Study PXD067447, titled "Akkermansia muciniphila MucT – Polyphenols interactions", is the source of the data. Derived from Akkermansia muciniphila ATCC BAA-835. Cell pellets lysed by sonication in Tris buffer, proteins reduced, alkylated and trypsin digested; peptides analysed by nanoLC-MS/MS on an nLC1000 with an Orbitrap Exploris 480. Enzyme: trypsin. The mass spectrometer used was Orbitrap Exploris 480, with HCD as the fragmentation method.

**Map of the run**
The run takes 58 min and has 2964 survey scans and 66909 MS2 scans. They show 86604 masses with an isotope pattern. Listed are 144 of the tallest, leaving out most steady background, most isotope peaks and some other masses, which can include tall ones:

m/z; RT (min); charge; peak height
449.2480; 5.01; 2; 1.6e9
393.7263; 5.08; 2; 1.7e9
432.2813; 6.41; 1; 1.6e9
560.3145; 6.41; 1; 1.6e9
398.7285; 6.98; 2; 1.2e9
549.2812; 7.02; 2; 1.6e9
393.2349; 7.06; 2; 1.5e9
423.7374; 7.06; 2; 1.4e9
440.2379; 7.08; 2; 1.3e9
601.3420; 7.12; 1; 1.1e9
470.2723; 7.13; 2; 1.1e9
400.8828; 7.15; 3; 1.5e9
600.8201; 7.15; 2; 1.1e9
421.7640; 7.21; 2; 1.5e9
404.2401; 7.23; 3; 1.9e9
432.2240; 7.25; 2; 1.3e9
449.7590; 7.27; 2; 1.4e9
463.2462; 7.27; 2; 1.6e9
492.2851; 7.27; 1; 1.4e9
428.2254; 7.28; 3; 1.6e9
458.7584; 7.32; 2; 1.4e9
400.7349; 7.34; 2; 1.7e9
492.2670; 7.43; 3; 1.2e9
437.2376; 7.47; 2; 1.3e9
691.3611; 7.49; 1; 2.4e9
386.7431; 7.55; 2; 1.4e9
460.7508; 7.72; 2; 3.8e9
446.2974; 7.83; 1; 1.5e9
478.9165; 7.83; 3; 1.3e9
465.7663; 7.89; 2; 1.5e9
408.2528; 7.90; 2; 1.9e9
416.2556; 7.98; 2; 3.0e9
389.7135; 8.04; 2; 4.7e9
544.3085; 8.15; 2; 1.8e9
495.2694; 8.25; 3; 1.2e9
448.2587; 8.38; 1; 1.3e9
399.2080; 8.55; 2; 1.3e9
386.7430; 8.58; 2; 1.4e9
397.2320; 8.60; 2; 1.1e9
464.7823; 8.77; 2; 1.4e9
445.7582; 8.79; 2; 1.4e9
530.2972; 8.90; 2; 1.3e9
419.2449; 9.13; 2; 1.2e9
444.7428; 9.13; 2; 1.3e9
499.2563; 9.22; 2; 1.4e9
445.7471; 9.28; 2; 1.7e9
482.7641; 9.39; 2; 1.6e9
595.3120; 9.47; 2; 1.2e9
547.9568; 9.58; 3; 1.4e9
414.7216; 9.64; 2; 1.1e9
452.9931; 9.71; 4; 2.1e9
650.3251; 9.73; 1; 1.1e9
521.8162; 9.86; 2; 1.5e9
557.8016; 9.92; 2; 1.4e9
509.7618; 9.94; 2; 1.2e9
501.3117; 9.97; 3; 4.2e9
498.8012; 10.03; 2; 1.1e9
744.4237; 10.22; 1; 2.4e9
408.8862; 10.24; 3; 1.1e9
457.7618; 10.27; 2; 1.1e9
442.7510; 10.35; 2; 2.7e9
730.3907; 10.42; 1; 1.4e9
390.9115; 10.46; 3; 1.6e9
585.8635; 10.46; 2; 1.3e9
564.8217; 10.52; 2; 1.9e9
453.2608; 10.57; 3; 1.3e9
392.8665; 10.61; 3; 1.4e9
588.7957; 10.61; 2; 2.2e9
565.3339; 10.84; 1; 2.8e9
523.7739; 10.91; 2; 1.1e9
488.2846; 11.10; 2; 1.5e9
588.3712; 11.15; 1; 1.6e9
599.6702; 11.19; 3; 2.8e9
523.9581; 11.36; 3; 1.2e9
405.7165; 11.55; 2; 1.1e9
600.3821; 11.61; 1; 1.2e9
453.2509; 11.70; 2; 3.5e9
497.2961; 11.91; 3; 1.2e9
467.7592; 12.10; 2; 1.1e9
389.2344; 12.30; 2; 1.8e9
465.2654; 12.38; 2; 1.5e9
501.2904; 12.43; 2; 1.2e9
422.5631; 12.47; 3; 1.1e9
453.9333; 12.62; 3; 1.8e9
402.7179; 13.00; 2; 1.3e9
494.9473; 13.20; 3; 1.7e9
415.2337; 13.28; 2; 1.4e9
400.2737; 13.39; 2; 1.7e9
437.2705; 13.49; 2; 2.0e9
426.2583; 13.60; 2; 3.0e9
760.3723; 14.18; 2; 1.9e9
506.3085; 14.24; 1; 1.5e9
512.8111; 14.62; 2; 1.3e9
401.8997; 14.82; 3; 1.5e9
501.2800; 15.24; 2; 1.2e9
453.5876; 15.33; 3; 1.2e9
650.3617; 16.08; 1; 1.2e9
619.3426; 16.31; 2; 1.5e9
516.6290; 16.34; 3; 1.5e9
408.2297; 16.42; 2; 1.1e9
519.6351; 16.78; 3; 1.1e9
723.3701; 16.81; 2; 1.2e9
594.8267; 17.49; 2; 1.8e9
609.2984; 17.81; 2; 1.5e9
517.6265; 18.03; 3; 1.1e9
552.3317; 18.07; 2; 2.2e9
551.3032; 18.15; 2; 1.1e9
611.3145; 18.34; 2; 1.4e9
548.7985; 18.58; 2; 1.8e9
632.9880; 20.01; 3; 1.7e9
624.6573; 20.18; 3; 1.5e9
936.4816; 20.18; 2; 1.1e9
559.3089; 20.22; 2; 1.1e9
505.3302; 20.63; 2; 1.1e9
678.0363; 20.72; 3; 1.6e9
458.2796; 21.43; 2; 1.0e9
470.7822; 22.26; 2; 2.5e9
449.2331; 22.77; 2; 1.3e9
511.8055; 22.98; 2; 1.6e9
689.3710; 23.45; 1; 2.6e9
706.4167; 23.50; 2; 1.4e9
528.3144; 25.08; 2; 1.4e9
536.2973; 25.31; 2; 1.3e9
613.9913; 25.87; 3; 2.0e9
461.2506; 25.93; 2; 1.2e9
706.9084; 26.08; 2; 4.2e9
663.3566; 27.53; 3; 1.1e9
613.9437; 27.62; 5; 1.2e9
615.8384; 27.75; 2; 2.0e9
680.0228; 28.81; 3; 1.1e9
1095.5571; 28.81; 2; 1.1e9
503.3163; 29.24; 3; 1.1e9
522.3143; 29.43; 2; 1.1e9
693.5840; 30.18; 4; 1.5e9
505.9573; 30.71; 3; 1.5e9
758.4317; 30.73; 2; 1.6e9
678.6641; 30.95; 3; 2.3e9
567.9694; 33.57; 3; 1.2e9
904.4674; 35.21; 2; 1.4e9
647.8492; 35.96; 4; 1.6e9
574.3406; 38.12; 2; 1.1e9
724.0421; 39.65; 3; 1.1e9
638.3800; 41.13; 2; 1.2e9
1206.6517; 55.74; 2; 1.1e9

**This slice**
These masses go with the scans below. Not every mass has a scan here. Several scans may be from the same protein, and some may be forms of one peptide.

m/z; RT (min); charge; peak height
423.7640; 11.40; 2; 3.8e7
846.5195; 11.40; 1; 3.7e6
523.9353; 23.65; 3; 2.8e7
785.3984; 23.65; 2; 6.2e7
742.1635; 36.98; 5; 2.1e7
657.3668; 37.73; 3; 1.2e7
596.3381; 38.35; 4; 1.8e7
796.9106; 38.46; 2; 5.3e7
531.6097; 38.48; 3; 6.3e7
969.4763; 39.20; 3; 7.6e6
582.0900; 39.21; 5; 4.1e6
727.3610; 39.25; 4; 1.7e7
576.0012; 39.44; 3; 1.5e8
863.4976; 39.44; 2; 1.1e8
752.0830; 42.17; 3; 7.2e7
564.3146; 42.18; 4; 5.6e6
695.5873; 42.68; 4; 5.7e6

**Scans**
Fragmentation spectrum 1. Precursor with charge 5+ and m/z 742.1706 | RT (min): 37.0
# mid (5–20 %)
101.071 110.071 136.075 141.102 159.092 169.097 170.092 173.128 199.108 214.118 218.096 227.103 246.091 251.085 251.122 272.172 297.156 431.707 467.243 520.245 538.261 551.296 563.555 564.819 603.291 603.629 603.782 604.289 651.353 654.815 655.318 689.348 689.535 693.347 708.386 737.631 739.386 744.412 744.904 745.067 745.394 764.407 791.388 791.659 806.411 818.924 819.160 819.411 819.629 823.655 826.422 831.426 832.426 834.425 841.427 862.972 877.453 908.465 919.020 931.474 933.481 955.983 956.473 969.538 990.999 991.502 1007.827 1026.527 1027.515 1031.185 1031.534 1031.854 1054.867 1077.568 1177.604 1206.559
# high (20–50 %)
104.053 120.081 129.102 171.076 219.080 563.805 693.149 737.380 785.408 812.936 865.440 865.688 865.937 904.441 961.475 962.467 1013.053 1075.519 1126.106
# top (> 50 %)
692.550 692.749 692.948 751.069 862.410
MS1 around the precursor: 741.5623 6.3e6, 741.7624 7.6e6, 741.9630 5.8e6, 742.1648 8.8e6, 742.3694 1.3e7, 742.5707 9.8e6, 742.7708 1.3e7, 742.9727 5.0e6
Likeliest peptide: FDDRVTGAVNMFCPESTIVHIDIDASEINKNKK
Confidence in the match: high, 90%
From: Acetolactate synthase (Amuc_1650, B2UM25)
Explained peaks: {"104.053": "Imm-M", "110.071": "Imm-H", "120.081": "Imm-F", "129.102": "y_1-18", "431.707": "b_8^2", "538.261": "b_10^2", "603.782": "b_11^2", "604.289": "b_11^2 isotope", "744.412": "y_13^2", "751.069": "y_20^3", "785.408": "y_21^3", "812.936": "y_14^2", "834.425": "y_22^3", "862.410": "b_8", "919.020": "y_16^2", "933.481": "a_9", "961.475": "b_9", "969.538": "y_17^2", "1013.053": "y_18^2", "1075.519": "b_10", "1077.568": "y_19^2", "1126.106": "y_20^2", "1177.604": "y_21^2", "1206.559": "b_11"}

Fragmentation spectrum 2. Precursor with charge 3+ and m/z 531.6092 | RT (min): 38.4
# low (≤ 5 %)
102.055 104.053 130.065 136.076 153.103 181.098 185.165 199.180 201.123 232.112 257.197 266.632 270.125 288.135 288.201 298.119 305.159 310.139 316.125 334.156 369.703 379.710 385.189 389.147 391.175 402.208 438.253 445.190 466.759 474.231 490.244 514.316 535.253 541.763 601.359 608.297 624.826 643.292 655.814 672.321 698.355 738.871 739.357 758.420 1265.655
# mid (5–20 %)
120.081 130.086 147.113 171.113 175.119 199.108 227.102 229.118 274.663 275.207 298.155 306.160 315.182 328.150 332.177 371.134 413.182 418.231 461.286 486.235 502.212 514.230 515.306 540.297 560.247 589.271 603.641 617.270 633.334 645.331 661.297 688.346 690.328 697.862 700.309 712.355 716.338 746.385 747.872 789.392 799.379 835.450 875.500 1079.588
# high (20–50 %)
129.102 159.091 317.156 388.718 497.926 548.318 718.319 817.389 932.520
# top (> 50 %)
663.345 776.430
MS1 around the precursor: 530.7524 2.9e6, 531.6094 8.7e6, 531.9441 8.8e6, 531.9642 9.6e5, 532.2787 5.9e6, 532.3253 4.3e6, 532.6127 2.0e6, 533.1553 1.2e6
Likeliest peptide: TPEWFGVIDSWKK
Confidence in the match: very high, 99%
From: Acetolactate synthase (Amuc_1650, B2UM25)
Explained peaks: {"102.055": "Imm-E", "120.081": "Imm-F", "129.102": "y_1-18", "130.086": "y_1-17", "147.113": "y_1", "159.091": "Imm-W", "171.113": "a_2", "181.098": "b_2-18", "199.108": "b_2", "201.123": "ID-28 internal", "227.102": "PE internal", "229.118": "ID internal", "257.197": "y_2-18", "274.663": "y_4^2", "275.207": "y_2", "306.160": "WF-28 internal", "310.139": "b_3-18", "315.182": "WK internal", "328.150": "b_3", "332.177": "y_5^2", "334.156": "WF internal", "371.134": "DSW-18 internal", "379.710": "y_6-18^2", "388.718": "y_6^2", "389.147": "DSW internal", "391.175": "WFG internal", "413.182": "PEW internal", "438.253": "y_7^2", "461.286": "y_3", "466.759": "y_8^2", "486.235": "a_4", "490.244": "WFGV internal", "497.926": "y_12^3", "514.230": "b_4", "540.297": "y_9^2", "548.318": "y_4", "560.247": "PEWF internal", "617.270": "PEWFG internal", "624.826": "y_10-17^2", "633.334": "y_10^2", "643.292": "b_5-18", "645.331": "y_5-18", "661.297": "b_5", "663.345": "y_5", "690.328": "a_6", "697.862": "y_11^2", "700.309": "b_6-18", "716.338": "PEWFGV internal", "718.319": "b_6", "746.385": "y_12^2", "758.420": "y_6-18", "776.430": "y_6", "789.392": "a_7", "799.379": "b_7-18", "817.389": "b_7", "875.500": "y_7", "932.520": "y_8", "1079.588": "y_9", "1265.655": "y_10"}

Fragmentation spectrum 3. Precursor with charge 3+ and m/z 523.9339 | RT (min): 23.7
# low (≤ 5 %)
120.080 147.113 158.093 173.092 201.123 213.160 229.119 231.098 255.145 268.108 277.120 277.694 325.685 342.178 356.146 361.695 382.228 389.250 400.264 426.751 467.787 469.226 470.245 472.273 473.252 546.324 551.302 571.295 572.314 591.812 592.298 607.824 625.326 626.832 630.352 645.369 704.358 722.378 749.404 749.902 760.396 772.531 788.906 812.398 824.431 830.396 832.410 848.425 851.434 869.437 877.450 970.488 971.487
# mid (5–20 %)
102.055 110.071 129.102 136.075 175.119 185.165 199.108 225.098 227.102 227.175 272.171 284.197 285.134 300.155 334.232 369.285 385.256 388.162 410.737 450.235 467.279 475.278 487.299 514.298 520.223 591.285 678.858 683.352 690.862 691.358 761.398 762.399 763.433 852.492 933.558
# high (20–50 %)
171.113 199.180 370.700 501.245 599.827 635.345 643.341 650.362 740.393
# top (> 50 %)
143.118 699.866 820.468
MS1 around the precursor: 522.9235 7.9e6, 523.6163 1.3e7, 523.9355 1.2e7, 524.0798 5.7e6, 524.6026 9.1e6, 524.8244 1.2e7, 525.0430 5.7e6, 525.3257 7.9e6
Likeliest peptide: HSYLVTEPEELPR
Confidence in the match: very high, 99%
From: Acetolactate synthase (Amuc_1650, B2UM25)
Explained peaks: {"102.055": "Imm-E", "110.071": "Imm-H", "136.075": "Imm-Y", "158.093": "y_1-17", "175.119": "y_1", "225.098": "b_2", "255.145": "y_2-17", "272.171": "y_2", "342.178": "b_6-18^2", "356.146": "EPE internal", "361.695": "y_6-18^2", "370.700": "y_6^2", "385.256": "y_3", "388.162": "b_3", "469.226": "PEEL internal", "473.252": "a_4", "501.245": "b_4", "514.298": "y_4", "625.326": "y_5-18", "643.341": "y_5", "683.352": "b_6-18", "722.378": "y_6-18", "740.393": "y_6", "812.398": "b_7-18", "830.396": "b_7", "869.437": "y_7", "970.488": "y_8", "971.487": "y_8 isotope"}

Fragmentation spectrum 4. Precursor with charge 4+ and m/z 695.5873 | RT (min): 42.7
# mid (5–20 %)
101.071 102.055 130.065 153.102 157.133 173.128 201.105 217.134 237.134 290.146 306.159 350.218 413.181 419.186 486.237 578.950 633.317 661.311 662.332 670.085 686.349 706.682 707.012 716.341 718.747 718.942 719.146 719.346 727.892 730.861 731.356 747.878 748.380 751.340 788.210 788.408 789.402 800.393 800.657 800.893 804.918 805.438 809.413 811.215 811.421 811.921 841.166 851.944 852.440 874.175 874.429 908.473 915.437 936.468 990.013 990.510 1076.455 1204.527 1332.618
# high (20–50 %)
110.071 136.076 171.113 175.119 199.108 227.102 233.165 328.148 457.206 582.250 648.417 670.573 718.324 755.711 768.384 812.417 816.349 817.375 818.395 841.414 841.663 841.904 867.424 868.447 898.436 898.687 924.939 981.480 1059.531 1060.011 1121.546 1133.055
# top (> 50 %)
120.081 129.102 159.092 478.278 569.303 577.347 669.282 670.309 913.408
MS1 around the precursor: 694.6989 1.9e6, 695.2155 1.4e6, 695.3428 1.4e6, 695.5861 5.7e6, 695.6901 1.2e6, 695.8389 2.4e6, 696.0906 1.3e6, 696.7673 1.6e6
Likeliest peptide: TPEWFGVIDSWKKQYPFSYEDR as its M+1 isotope
Confidence in the match: very high, 99%
From: Acetolactate synthase (Amuc_1650, B2UM25)
Explained peaks: {"101.071": "Imm-Q", "102.055": "Imm-E", "120.081": "Imm-F", "136.076": "Imm-Y", "159.092": "Imm-W", "171.113": "a_2", "175.119": "y_1", "199.108": "b_2", "227.102": "PE internal", "290.146": "y_2", "328.148": "b_3", "413.181": "PEW internal", "419.186": "y_3", "457.206": "y_7^2", "582.250": "y_4", "661.311": "b_5", "669.282": "y_5", "706.682": "y_17^3", "707.012": "y_17^3 isotope", "716.341": "PEWFGV internal", "718.324": "b_6", "730.861": "y_11^2", "731.356": "y_11^2 isotope", "755.711": "y_18^3", "816.349": "y_6", "817.375": "b_7", "851.944": "b_14^2", "852.440": "b_14^2 isotope", "867.424": "y_13^2", "913.408": "y_7", "924.939": "y_14^2", "981.480": "y_15^2", "1059.531": "y_17^2", "1076.455": "y_8", "1133.055": "y_18^2", "1204.527": "y_9", "1332.618": "y_10"}

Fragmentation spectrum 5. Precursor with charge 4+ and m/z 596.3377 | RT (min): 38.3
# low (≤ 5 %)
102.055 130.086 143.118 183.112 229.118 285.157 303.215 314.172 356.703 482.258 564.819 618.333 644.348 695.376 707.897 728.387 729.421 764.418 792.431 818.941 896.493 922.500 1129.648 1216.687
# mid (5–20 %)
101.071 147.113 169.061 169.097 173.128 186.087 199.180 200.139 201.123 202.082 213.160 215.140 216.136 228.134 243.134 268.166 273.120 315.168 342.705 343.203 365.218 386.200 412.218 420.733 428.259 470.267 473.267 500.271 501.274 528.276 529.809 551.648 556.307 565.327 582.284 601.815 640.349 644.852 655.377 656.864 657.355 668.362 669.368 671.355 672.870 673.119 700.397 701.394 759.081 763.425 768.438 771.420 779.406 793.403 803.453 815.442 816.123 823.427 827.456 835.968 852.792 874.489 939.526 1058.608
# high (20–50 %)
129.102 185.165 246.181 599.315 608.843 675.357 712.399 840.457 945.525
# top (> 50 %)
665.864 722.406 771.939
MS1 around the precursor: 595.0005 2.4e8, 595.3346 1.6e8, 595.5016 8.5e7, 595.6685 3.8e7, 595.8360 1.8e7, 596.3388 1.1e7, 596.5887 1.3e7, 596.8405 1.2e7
Likeliest peptide: ANVKDALQVLNSALAAKGWERK
Confidence in the match: very high, 99%
From: Acetolactate synthase (Amuc_1650, B2UM25)
Explained peaks: {"101.071": "Imm-Q", "102.055": "Imm-E", "129.102": "y_1-18", "130.086": "y_1-17", "147.113": "y_1", "169.061": "b_2-17", "185.165": "VL-28 internal", "186.087": "b_2", "200.139": "AK internal", "202.082": "NS internal", "213.160": "VL internal", "228.134": "QV internal", "273.120": "NSA internal", "285.157": "b_3", "303.215": "y_2", "315.168": "KDA internal", "356.703": "b_7^2", "412.218": "b_8-17^2", "420.733": "b_8^2", "470.267": "b_9^2", "473.267": "y_8^2", "528.276": "b_5", "529.809": "y_9^2", "565.327": "y_10^2", "582.284": "b_6-17", "599.315": "b_6", "608.843": "y_11^2", "618.333": "y_4", "656.864": "y_12-18^2", "665.864": "y_12^2", "675.357": "y_5", "695.376": "b_7-17", "712.399": "b_7", "722.406": "y_13^2", "763.425": "y_14-17^2", "771.939": "y_14^2", "803.453": "y_6", "823.427": "b_8-17", "827.456": "y_15-17^2", "835.968": "y_15^2", "840.457": "b_8", "874.489": "y_7", "922.500": "b_9-17", "939.526": "b_9", "945.525": "y_8", "1058.608": "y_9", "1129.648": "y_10", "1216.687": "y_11"}

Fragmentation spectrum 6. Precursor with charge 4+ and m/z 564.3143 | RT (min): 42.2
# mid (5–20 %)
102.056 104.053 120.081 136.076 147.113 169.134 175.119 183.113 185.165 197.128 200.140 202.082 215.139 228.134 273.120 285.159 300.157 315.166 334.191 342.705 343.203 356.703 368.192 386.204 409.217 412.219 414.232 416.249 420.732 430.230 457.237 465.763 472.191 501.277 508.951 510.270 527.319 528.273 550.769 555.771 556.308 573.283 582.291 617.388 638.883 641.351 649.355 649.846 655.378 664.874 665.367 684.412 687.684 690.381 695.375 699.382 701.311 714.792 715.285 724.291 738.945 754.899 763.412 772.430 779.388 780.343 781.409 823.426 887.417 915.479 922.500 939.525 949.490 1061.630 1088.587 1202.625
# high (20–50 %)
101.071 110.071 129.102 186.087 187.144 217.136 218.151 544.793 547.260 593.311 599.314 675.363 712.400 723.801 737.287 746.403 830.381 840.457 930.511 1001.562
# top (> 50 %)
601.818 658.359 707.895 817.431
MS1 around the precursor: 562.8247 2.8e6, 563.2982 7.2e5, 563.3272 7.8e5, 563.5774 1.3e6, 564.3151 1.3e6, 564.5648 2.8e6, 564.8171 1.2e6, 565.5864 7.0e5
Relative to scan 5, this peptide measures about 128.09 Da lighter. Recurring here: that scan's b_3, b_5, b_6, b_7, b_7^2, b_8, b_8^2 and b_9. Shifted by that mass: scan 5's y_2 to 175.119 (y_1 here), y_5 to 547.260 (y_4 here), y_6 to 675.363 (y_5 here), y_7 to 746.403 (y_6 here), y_8 to 817.431 (y_7 here).
Likeliest peptide: ANVKDALQVLNSALAAKGWER
Confidence in the match: very high, 99%
From: Acetolactate synthase (Amuc_1650, B2UM25)
Explained peaks: {"101.071": "Imm-Q", "102.056": "Imm-E", "175.119": "y_1", "186.087": "b_2", "200.140": "AK internal", "202.082": "NS internal", "228.134": "QV internal", "273.120": "NSA internal", "285.159": "b_3", "300.157": "b_6^2", "315.166": "KDA internal", "356.703": "b_7^2", "386.204": "LNSA internal", "409.217": "y_7^2", "412.219": "b_8-17^2", "414.232": "VKDA internal", "420.732": "b_8^2", "457.237": "NVKD internal", "465.763": "y_8^2", "501.277": "y_9^2", "510.270": "b_5-18", "528.273": "b_5", "544.793": "y_10^2", "547.260": "y_4", "582.291": "b_6-17", "593.311": "y_11-17^2", "599.314": "b_6", "601.818": "y_11^2", "649.355": "y_12-18^2", "649.846": "y_12-17^2", "658.359": "y_12^2", "675.363": "y_5", "690.381": "y_19^3", "695.375": "b_7-17", "699.382": "y_13-17^2", "707.895": "y_13^2", "712.400": "b_7", "746.403": "y_6", "763.412": "y_14-17^2", "817.431": "y_7", "823.426": "b_8-17", "840.457": "b_8", "922.500": "b_9-17", "930.511": "y_8", "939.525": "b_9", "1001.562": "y_9", "1088.587": "y_10", "1202.625": "y_11"}

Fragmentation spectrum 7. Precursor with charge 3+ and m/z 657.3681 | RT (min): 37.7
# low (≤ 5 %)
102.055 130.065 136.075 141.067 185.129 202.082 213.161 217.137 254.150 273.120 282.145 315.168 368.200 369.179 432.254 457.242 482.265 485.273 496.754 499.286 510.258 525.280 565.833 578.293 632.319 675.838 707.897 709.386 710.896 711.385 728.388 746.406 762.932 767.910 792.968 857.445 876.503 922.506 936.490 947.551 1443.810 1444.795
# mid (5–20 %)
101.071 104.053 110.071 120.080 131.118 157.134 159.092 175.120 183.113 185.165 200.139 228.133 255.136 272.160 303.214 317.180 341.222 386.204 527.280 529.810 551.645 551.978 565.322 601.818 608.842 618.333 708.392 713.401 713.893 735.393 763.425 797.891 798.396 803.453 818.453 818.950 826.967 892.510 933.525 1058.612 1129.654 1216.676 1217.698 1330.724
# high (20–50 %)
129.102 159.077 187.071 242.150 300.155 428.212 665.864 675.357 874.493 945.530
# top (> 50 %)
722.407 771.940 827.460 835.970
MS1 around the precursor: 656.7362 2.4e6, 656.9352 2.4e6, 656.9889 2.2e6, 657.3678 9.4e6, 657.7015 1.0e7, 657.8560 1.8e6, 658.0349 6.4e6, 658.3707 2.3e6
Compared with scan 5, this peptide measures about 412.24 Da lighter. Shared peaks include scan 5's y_10, y_10^2, y_11, y_11^2, y_12^2, y_13^2, y_14^2 and y_15^2. Shifted by that mass: that scan's b_6 to 187.071 (b_2 here), b_7 to 300.155 (b_3 here), b_8 to 428.212 (b_4 here), b_9 to 527.280 (b_5 here).
Likeliest peptide: DALQVLNSALAAKGWERK
Confidence in the match: very high, 99%
From: Acetolactate synthase (Amuc_1650, B2UM25)
Explained peaks: {"101.071": "Imm-Q", "102.055": "Imm-E", "129.102": "y_1-18", "157.134": "AL-28 internal", "159.077": "a_2", "159.092": "Imm-W", "185.129": "AL internal", "185.165": "VL-28 internal", "187.071": "b_2", "200.139": "AK internal", "202.082": "NS internal", "213.161": "VL internal", "228.133": "QV internal", "242.150": "LQ internal", "272.160": "a_3", "273.120": "NSA internal", "282.145": "b_3-18", "300.155": "b_3", "303.214": "y_2", "315.168": "LNS internal", "386.204": "LNSA internal", "428.212": "b_4", "432.254": "y_3", "499.286": "a_5", "510.258": "b_5-17", "527.280": "b_5", "529.810": "y_9^2", "565.322": "y_10^2", "608.842": "y_11^2", "618.333": "y_4", "665.864": "y_12^2", "675.357": "y_5", "713.401": "y_13-18^2", "713.893": "y_13-17^2", "722.407": "y_13^2", "762.932": "y_14-18^2", "763.425": "y_14-17^2", "771.940": "y_14^2", "803.453": "y_6", "826.967": "y_15-18^2", "827.460": "y_15-17^2", "835.970": "y_15^2", "874.493": "y_7", "892.510": "y_16^2", "945.530": "y_8", "1058.612": "y_9", "1129.654": "y_10", "1216.676": "y_11", "1330.724": "y_12", "1443.810": "y_13"}

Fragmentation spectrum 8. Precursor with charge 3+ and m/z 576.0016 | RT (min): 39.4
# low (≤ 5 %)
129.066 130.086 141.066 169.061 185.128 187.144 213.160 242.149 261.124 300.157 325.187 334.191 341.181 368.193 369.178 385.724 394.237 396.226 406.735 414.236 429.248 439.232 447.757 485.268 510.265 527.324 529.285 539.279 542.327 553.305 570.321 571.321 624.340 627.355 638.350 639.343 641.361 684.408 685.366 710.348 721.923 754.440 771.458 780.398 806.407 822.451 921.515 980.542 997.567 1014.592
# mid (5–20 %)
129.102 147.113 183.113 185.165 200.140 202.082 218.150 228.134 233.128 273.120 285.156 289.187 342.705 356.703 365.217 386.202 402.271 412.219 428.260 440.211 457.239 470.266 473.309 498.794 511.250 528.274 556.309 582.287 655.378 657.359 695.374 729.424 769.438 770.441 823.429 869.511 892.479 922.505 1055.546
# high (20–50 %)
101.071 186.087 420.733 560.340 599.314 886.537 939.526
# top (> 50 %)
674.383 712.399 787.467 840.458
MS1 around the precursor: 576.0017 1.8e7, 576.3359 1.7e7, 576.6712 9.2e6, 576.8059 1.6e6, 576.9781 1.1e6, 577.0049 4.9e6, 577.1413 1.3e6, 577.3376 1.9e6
Relative to scan 6, this peptide measures about 528.25 Da lighter. Recurring here: that scan's b_5, b_6, b_6^2, b_7, b_7^2, b_8, b_8^2 and b_9. Moved by the same mass: scan 6's y_5 to 147.113 (y_1 here), y_7 to 289.187 (y_3 here), y_8 to 402.271 (y_4 here), y_9 to 473.309 (y_5 here), y_10 to 560.340 (y_6 here).
Likeliest peptide: ANVKDALQVLNSALAAK
Confidence in the match: very high, 99%
From: Acetolactate synthase (Amuc_1650, B2UM25)
Explained peaks: {"101.071": "Imm-Q", "129.102": "y_1-18", "130.086": "y_1-17", "147.113": "y_1", "169.061": "b_2-17", "185.128": "AL internal", "185.165": "VL-28 internal", "186.087": "b_2", "200.140": "y_2-18", "202.082": "NS internal", "213.160": "VL internal", "218.150": "y_2", "228.134": "QV internal", "242.149": "LQ internal", "273.120": "NSA internal", "285.156": "b_3", "289.187": "y_3", "300.157": "b_6^2", "356.703": "b_7^2", "385.724": "y_8-17^2", "386.202": "LNSA internal", "394.237": "y_8^2", "396.226": "b_4-17", "402.271": "y_4", "412.219": "b_8-17^2", "414.236": "VKDA internal", "420.733": "b_8^2", "457.239": "NVKD internal", "470.266": "b_9^2", "473.309": "y_5", "498.794": "y_10-18^2", "510.265": "b_5-18", "511.250": "b_5-17", "528.274": "b_5", "542.327": "y_6-18", "560.340": "y_6", "570.321": "precursor-17^3", "571.321": "a_6", "582.287": "b_6-17", "599.314": "b_6", "657.359": "y_7-17", "674.383": "y_7", "684.408": "a_7", "695.374": "b_7-17", "712.399": "b_7", "770.441": "y_8-17", "787.467": "y_8", "822.451": "b_8-18", "823.429": "b_8-17", "840.458": "b_8", "869.511": "y_9-17", "886.537": "y_9", "921.515": "b_9-18", "922.505": "b_9-17", "939.526": "b_9", "997.567": "y_10-17", "1014.592": "y_10"}

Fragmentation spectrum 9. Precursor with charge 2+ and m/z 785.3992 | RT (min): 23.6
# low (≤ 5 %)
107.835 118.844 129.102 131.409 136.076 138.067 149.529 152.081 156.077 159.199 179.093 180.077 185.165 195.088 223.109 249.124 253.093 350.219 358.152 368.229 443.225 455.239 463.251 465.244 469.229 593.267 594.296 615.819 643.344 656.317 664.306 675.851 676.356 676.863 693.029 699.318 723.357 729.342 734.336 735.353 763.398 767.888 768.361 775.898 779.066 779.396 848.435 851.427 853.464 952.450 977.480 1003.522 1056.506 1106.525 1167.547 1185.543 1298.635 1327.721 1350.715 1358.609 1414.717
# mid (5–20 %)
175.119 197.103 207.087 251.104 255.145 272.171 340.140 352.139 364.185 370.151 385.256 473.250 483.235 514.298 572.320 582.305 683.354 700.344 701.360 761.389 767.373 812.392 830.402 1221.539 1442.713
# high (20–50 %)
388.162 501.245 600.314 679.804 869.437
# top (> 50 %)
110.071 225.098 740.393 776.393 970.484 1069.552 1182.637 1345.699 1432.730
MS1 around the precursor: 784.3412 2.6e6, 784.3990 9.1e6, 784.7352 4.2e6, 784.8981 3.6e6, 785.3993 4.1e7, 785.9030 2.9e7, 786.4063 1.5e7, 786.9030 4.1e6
Same neutral mass as scan 3, at another charge and at about the same time. Shared peaks include scan 3's y_1, y_2, y_3, y_4, y_5, y_6, y_7 and y_8.
Likeliest peptide: HSYLVTEPEELPR
Confidence in the match: very high, 99%
From: Acetolactate synthase (Amuc_1650, B2UM25)
Explained peaks: {"110.071": "Imm-H", "136.076": "Imm-Y", "175.119": "y_1", "197.103": "a_2", "207.087": "b_2-18", "223.109": "SY-28 internal", "225.098": "b_2", "251.104": "SY internal", "255.145": "y_2-17", "272.171": "y_2", "364.185": "SYL internal", "368.229": "y_3-17", "370.151": "b_3-18", "385.256": "y_3", "388.162": "b_3", "463.251": "SYLV internal", "469.229": "PEEL internal", "473.250": "a_4", "483.235": "b_4-18", "501.245": "b_4", "514.298": "y_4", "572.320": "a_5", "582.305": "b_5-18", "600.314": "b_5", "643.344": "y_5", "683.354": "b_6-18", "701.360": "b_6", "740.393": "y_6", "776.393": "precursor-18^2", "812.392": "b_7-18", "830.402": "b_7", "851.427": "y_7-18", "869.437": "y_7", "970.484": "y_8", "1056.506": "b_9", "1069.552": "y_9", "1182.637": "y_10", "1185.543": "b_10", "1298.635": "b_11", "1345.699": "y_11", "1414.717": "y_12-18", "1432.730": "y_12"}

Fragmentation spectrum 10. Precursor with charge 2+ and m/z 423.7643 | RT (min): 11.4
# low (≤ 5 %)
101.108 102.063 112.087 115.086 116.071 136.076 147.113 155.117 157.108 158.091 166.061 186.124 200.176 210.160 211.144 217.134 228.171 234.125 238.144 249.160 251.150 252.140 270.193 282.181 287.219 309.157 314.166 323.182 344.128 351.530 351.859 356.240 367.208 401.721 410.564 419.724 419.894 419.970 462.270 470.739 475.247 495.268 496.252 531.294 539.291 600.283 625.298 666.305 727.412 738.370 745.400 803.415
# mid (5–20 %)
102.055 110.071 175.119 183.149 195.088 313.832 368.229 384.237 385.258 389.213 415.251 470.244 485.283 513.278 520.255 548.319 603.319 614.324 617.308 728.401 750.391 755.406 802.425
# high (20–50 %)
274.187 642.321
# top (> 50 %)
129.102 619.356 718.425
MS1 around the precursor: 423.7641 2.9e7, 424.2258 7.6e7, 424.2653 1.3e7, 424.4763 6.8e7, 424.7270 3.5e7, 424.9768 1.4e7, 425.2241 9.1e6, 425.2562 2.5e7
Likeliest peptide: KVAYPIR
Confidence in the match: very high, 99%
From: Acetolactate synthase (Amuc_1650, B2UM25)
Explained peaks: {"101.108": "a_1", "112.087": "Imm-R-17", "136.076": "Imm-Y", "157.108": "y_1-18", "158.091": "y_1-17", "175.119": "y_1", "200.176": "a_2", "210.160": "b_2-18", "211.144": "b_2-17", "228.171": "b_2", "282.181": "b_3-17", "368.229": "y_3-17", "385.258": "y_3", "415.251": "precursor-17^2", "462.270": "b_4", "531.294": "y_4-17", "548.319": "y_4", "619.356": "y_5", "718.425": "y_6"}
Likely co-fragmented peptide: RLNEEIHGKPMDVR [z=4] - b_2 270.193, y_2 274.187, b_3 384.237, y_3 389.213, b_4 513.278, y_4 520.255, y_5 617.308, b_5 642.321, y_6 745.400, b_6 755.406, y_7 802.425

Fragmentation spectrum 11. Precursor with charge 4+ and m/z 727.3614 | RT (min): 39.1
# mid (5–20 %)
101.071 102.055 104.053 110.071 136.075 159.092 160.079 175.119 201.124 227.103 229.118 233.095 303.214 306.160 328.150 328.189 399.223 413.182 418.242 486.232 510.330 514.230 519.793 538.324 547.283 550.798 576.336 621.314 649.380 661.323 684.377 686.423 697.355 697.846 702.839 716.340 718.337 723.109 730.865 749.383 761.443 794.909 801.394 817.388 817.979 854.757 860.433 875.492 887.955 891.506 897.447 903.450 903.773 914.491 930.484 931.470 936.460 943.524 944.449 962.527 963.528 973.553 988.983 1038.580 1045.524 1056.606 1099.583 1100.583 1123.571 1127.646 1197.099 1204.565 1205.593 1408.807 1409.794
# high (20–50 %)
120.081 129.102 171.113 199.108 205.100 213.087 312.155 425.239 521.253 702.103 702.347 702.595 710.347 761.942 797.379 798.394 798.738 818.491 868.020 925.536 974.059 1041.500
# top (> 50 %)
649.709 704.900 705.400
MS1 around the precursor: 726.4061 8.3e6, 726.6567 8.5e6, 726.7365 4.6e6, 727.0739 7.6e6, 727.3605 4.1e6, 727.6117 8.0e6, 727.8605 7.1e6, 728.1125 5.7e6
Relative to scan 2, the neutral mass is about 1313.61 Da heavier. Shared peaks include scan 2's b_2, b_3, b_4 and b_7. Shifted by that mass, divided by the ion's charge: that scan's y_4^2 to 931.470 (y_14^2 here), y_5^2 to 988.983 (y_15^2 here), y_6^2 to 1045.524 (y_16^2 here), y_8^2 to 1123.571 (y_18^2 here), y_9^2 to 1197.099 (y_19^2 here).
Likeliest peptide: TPEWFGVIDSWKKQYPFSYEDRK
Confidence in the match: very high, 99%
From: Acetolactate synthase (Amuc_1650, B2UM25)
Explained peaks: {"101.071": "Imm-Q", "102.055": "Imm-E", "120.081": "Imm-F", "129.102": "y_1-18", "136.075": "Imm-Y", "159.092": "Imm-W", "171.113": "a_2", "199.108": "b_2", "303.214": "y_2", "328.150": "b_3", "328.189": "VID internal", "413.182": "PEW internal", "418.242": "y_3", "486.232": "a_4", "514.230": "b_4", "521.253": "y_8^2", "547.283": "y_4", "621.314": "y_14^3", "697.355": "y_16^3", "702.103": "y_22^4", "710.347": "y_5", "716.340": "PEWFGV internal", "723.109": "precursor-17^4", "730.865": "y_11^2", "749.383": "y_18^3", "794.909": "y_12^2", "797.379": "y_6", "798.394": "y_19^3", "817.388": "b_7", "860.433": "y_20^3", "887.955": "y_13^2", "903.450": "y_21^3", "930.484": "b_8", "931.470": "y_14^2", "944.449": "y_7", "988.983": "y_15^2", "1041.500": "y_8", "1045.524": "y_16^2", "1123.571": "y_18^2", "1197.099": "y_19^2", "1204.565": "y_9"}

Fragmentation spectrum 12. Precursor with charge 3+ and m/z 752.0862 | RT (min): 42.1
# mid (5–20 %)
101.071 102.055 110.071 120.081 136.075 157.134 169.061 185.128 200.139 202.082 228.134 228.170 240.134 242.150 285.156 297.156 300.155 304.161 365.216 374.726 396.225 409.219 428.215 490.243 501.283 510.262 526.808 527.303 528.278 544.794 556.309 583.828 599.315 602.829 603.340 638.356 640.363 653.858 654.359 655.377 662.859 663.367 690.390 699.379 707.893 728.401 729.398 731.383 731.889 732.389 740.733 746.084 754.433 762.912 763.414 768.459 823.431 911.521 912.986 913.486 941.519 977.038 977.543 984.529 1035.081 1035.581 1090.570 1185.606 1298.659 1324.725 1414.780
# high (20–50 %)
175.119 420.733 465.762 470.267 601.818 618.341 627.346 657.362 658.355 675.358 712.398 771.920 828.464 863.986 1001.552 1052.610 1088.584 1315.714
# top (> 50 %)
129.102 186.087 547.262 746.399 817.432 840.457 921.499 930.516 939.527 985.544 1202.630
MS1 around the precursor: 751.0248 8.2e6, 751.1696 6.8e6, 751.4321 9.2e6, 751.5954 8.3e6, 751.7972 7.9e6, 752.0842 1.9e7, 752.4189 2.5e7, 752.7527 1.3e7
Same neutral mass as scan 6, at another charge and at about the same time. Recurring here: that scan's y_9^2, y_10, y_10^2, y_11, y_11^2, y_12^2, y_13^2 and y_19^3.
Likeliest peptide: ANVKDALQVLNSALAAKGWER
Confidence in the match: very high, 99%
From: Acetolactate synthase (Amuc_1650, B2UM25)
Explained peaks: {"101.071": "Imm-Q", "102.055": "Imm-E", "157.134": "AL-28 internal", "169.061": "b_2-17", "175.119": "y_1", "185.128": "AL internal", "186.087": "b_2", "200.139": "AK internal", "202.082": "NS internal", "228.134": "QV internal", "228.170": "VK internal", "242.150": "LQ internal", "285.156": "b_3", "300.155": "DAL internal", "304.161": "y_2", "396.225": "b_4-17", "409.219": "y_7^2", "420.733": "b_8^2", "428.215": "DALQ internal", "465.762": "y_8^2", "470.267": "b_9^2", "490.243": "y_3", "501.283": "y_9^2", "510.262": "b_5-18", "526.808": "b_10^2", "528.278": "b_5", "544.794": "y_10^2", "547.262": "y_4", "583.828": "b_11^2", "599.315": "b_6", "601.818": "y_11^2", "618.341": "b_12-18^2", "627.346": "b_12^2", "653.858": "b_13-18^2", "654.359": "b_13-18^2 isotope", "657.362": "y_18^3", "658.355": "y_12^2", "662.859": "b_13^2", "663.367": "b_13^2 isotope", "675.358": "y_5", "690.390": "y_19^3", "699.379": "y_13-17^2", "707.893": "y_13^2", "712.398": "b_7", "728.401": "y_20^3", "746.084": "precursor-18^3", "746.399": "y_6", "762.912": "y_14-18^2", "763.414": "y_14-17^2", "771.920": "y_14^2", "817.432": "y_7", "823.431": "b_8-17", "828.464": "y_15^2", "840.457": "b_8", "863.986": "y_16^2", "912.986": "y_17-17^2", "913.486": "y_8-17", "921.499": "y_17^2", "930.516": "y_8", "939.527": "b_9", "977.038": "y_18-17^2", "977.543": "y_18-17^2 isotope", "984.529": "y_9-17", "985.544": "y_18^2", "1001.552": "y_9", "1035.081": "y_19^2", "1035.581": "b_10-17", "1052.610": "b_10", "1088.584": "y_10", "1185.606": "y_11-17", "1202.630": "y_11", "1315.714": "y_12", "1324.725": "b_13", "1414.780": "y_13"}

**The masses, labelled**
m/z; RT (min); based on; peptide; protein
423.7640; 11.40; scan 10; KVAYPIR; Acetolactate synthase (B2UM25)
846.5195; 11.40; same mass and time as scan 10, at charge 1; KVAYPIR; Acetolactate synthase (B2UM25)
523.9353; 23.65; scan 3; HSYLVTEPEELPR; Acetolactate synthase (B2UM25)
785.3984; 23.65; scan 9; HSYLVTEPEELPR; Acetolactate synthase (B2UM25)
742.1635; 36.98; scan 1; FDDRVTGAVNMFCPESTIVHIDIDASEINKNKK; Acetolactate synthase (B2UM25)
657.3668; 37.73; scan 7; DALQVLNSALAAKGWERK; Acetolactate synthase (B2UM25)
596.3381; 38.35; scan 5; ANVKDALQVLNSALAAKGWERK; Acetolactate synthase (B2UM25)
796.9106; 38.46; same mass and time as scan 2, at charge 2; TPEWFGVIDSWKK; Acetolactate synthase (B2UM25)
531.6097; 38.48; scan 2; TPEWFGVIDSWKK; Acetolactate synthase (B2UM25)
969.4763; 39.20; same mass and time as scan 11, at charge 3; TPEWFGVIDSWKKQYPFSYEDRK; Acetolactate synthase (B2UM25)
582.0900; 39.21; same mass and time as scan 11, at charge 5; TPEWFGVIDSWKKQYPFSYEDRK; Acetolactate synthase (B2UM25)
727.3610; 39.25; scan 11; TPEWFGVIDSWKKQYPFSYEDRK; Acetolactate synthase (B2UM25)
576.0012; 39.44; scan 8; ANVKDALQVLNSALAAK; Acetolactate synthase (B2UM25)
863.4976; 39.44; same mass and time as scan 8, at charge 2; ANVKDALQVLNSALAAK; Acetolactate synthase (B2UM25)
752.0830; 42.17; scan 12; ANVKDALQVLNSALAAKGWER; Acetolactate synthase (B2UM25)
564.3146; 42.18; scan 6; ANVKDALQVLNSALAAKGWER; Acetolactate synthase (B2UM25)
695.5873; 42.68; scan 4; TPEWFGVIDSWKKQYPFSYEDR as its M+1 isotope; Acetolactate synthase (B2UM25)

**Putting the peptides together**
- Scans 1, 2, 3, 4, 5, 6, 7, 8, 9, 10, 11 and 12: 10 peptides of Acetolactate synthase (Amuc_1650, B2UM25). These scans cover residues 140-152, 293-353 and 360-382 of its 617 residues.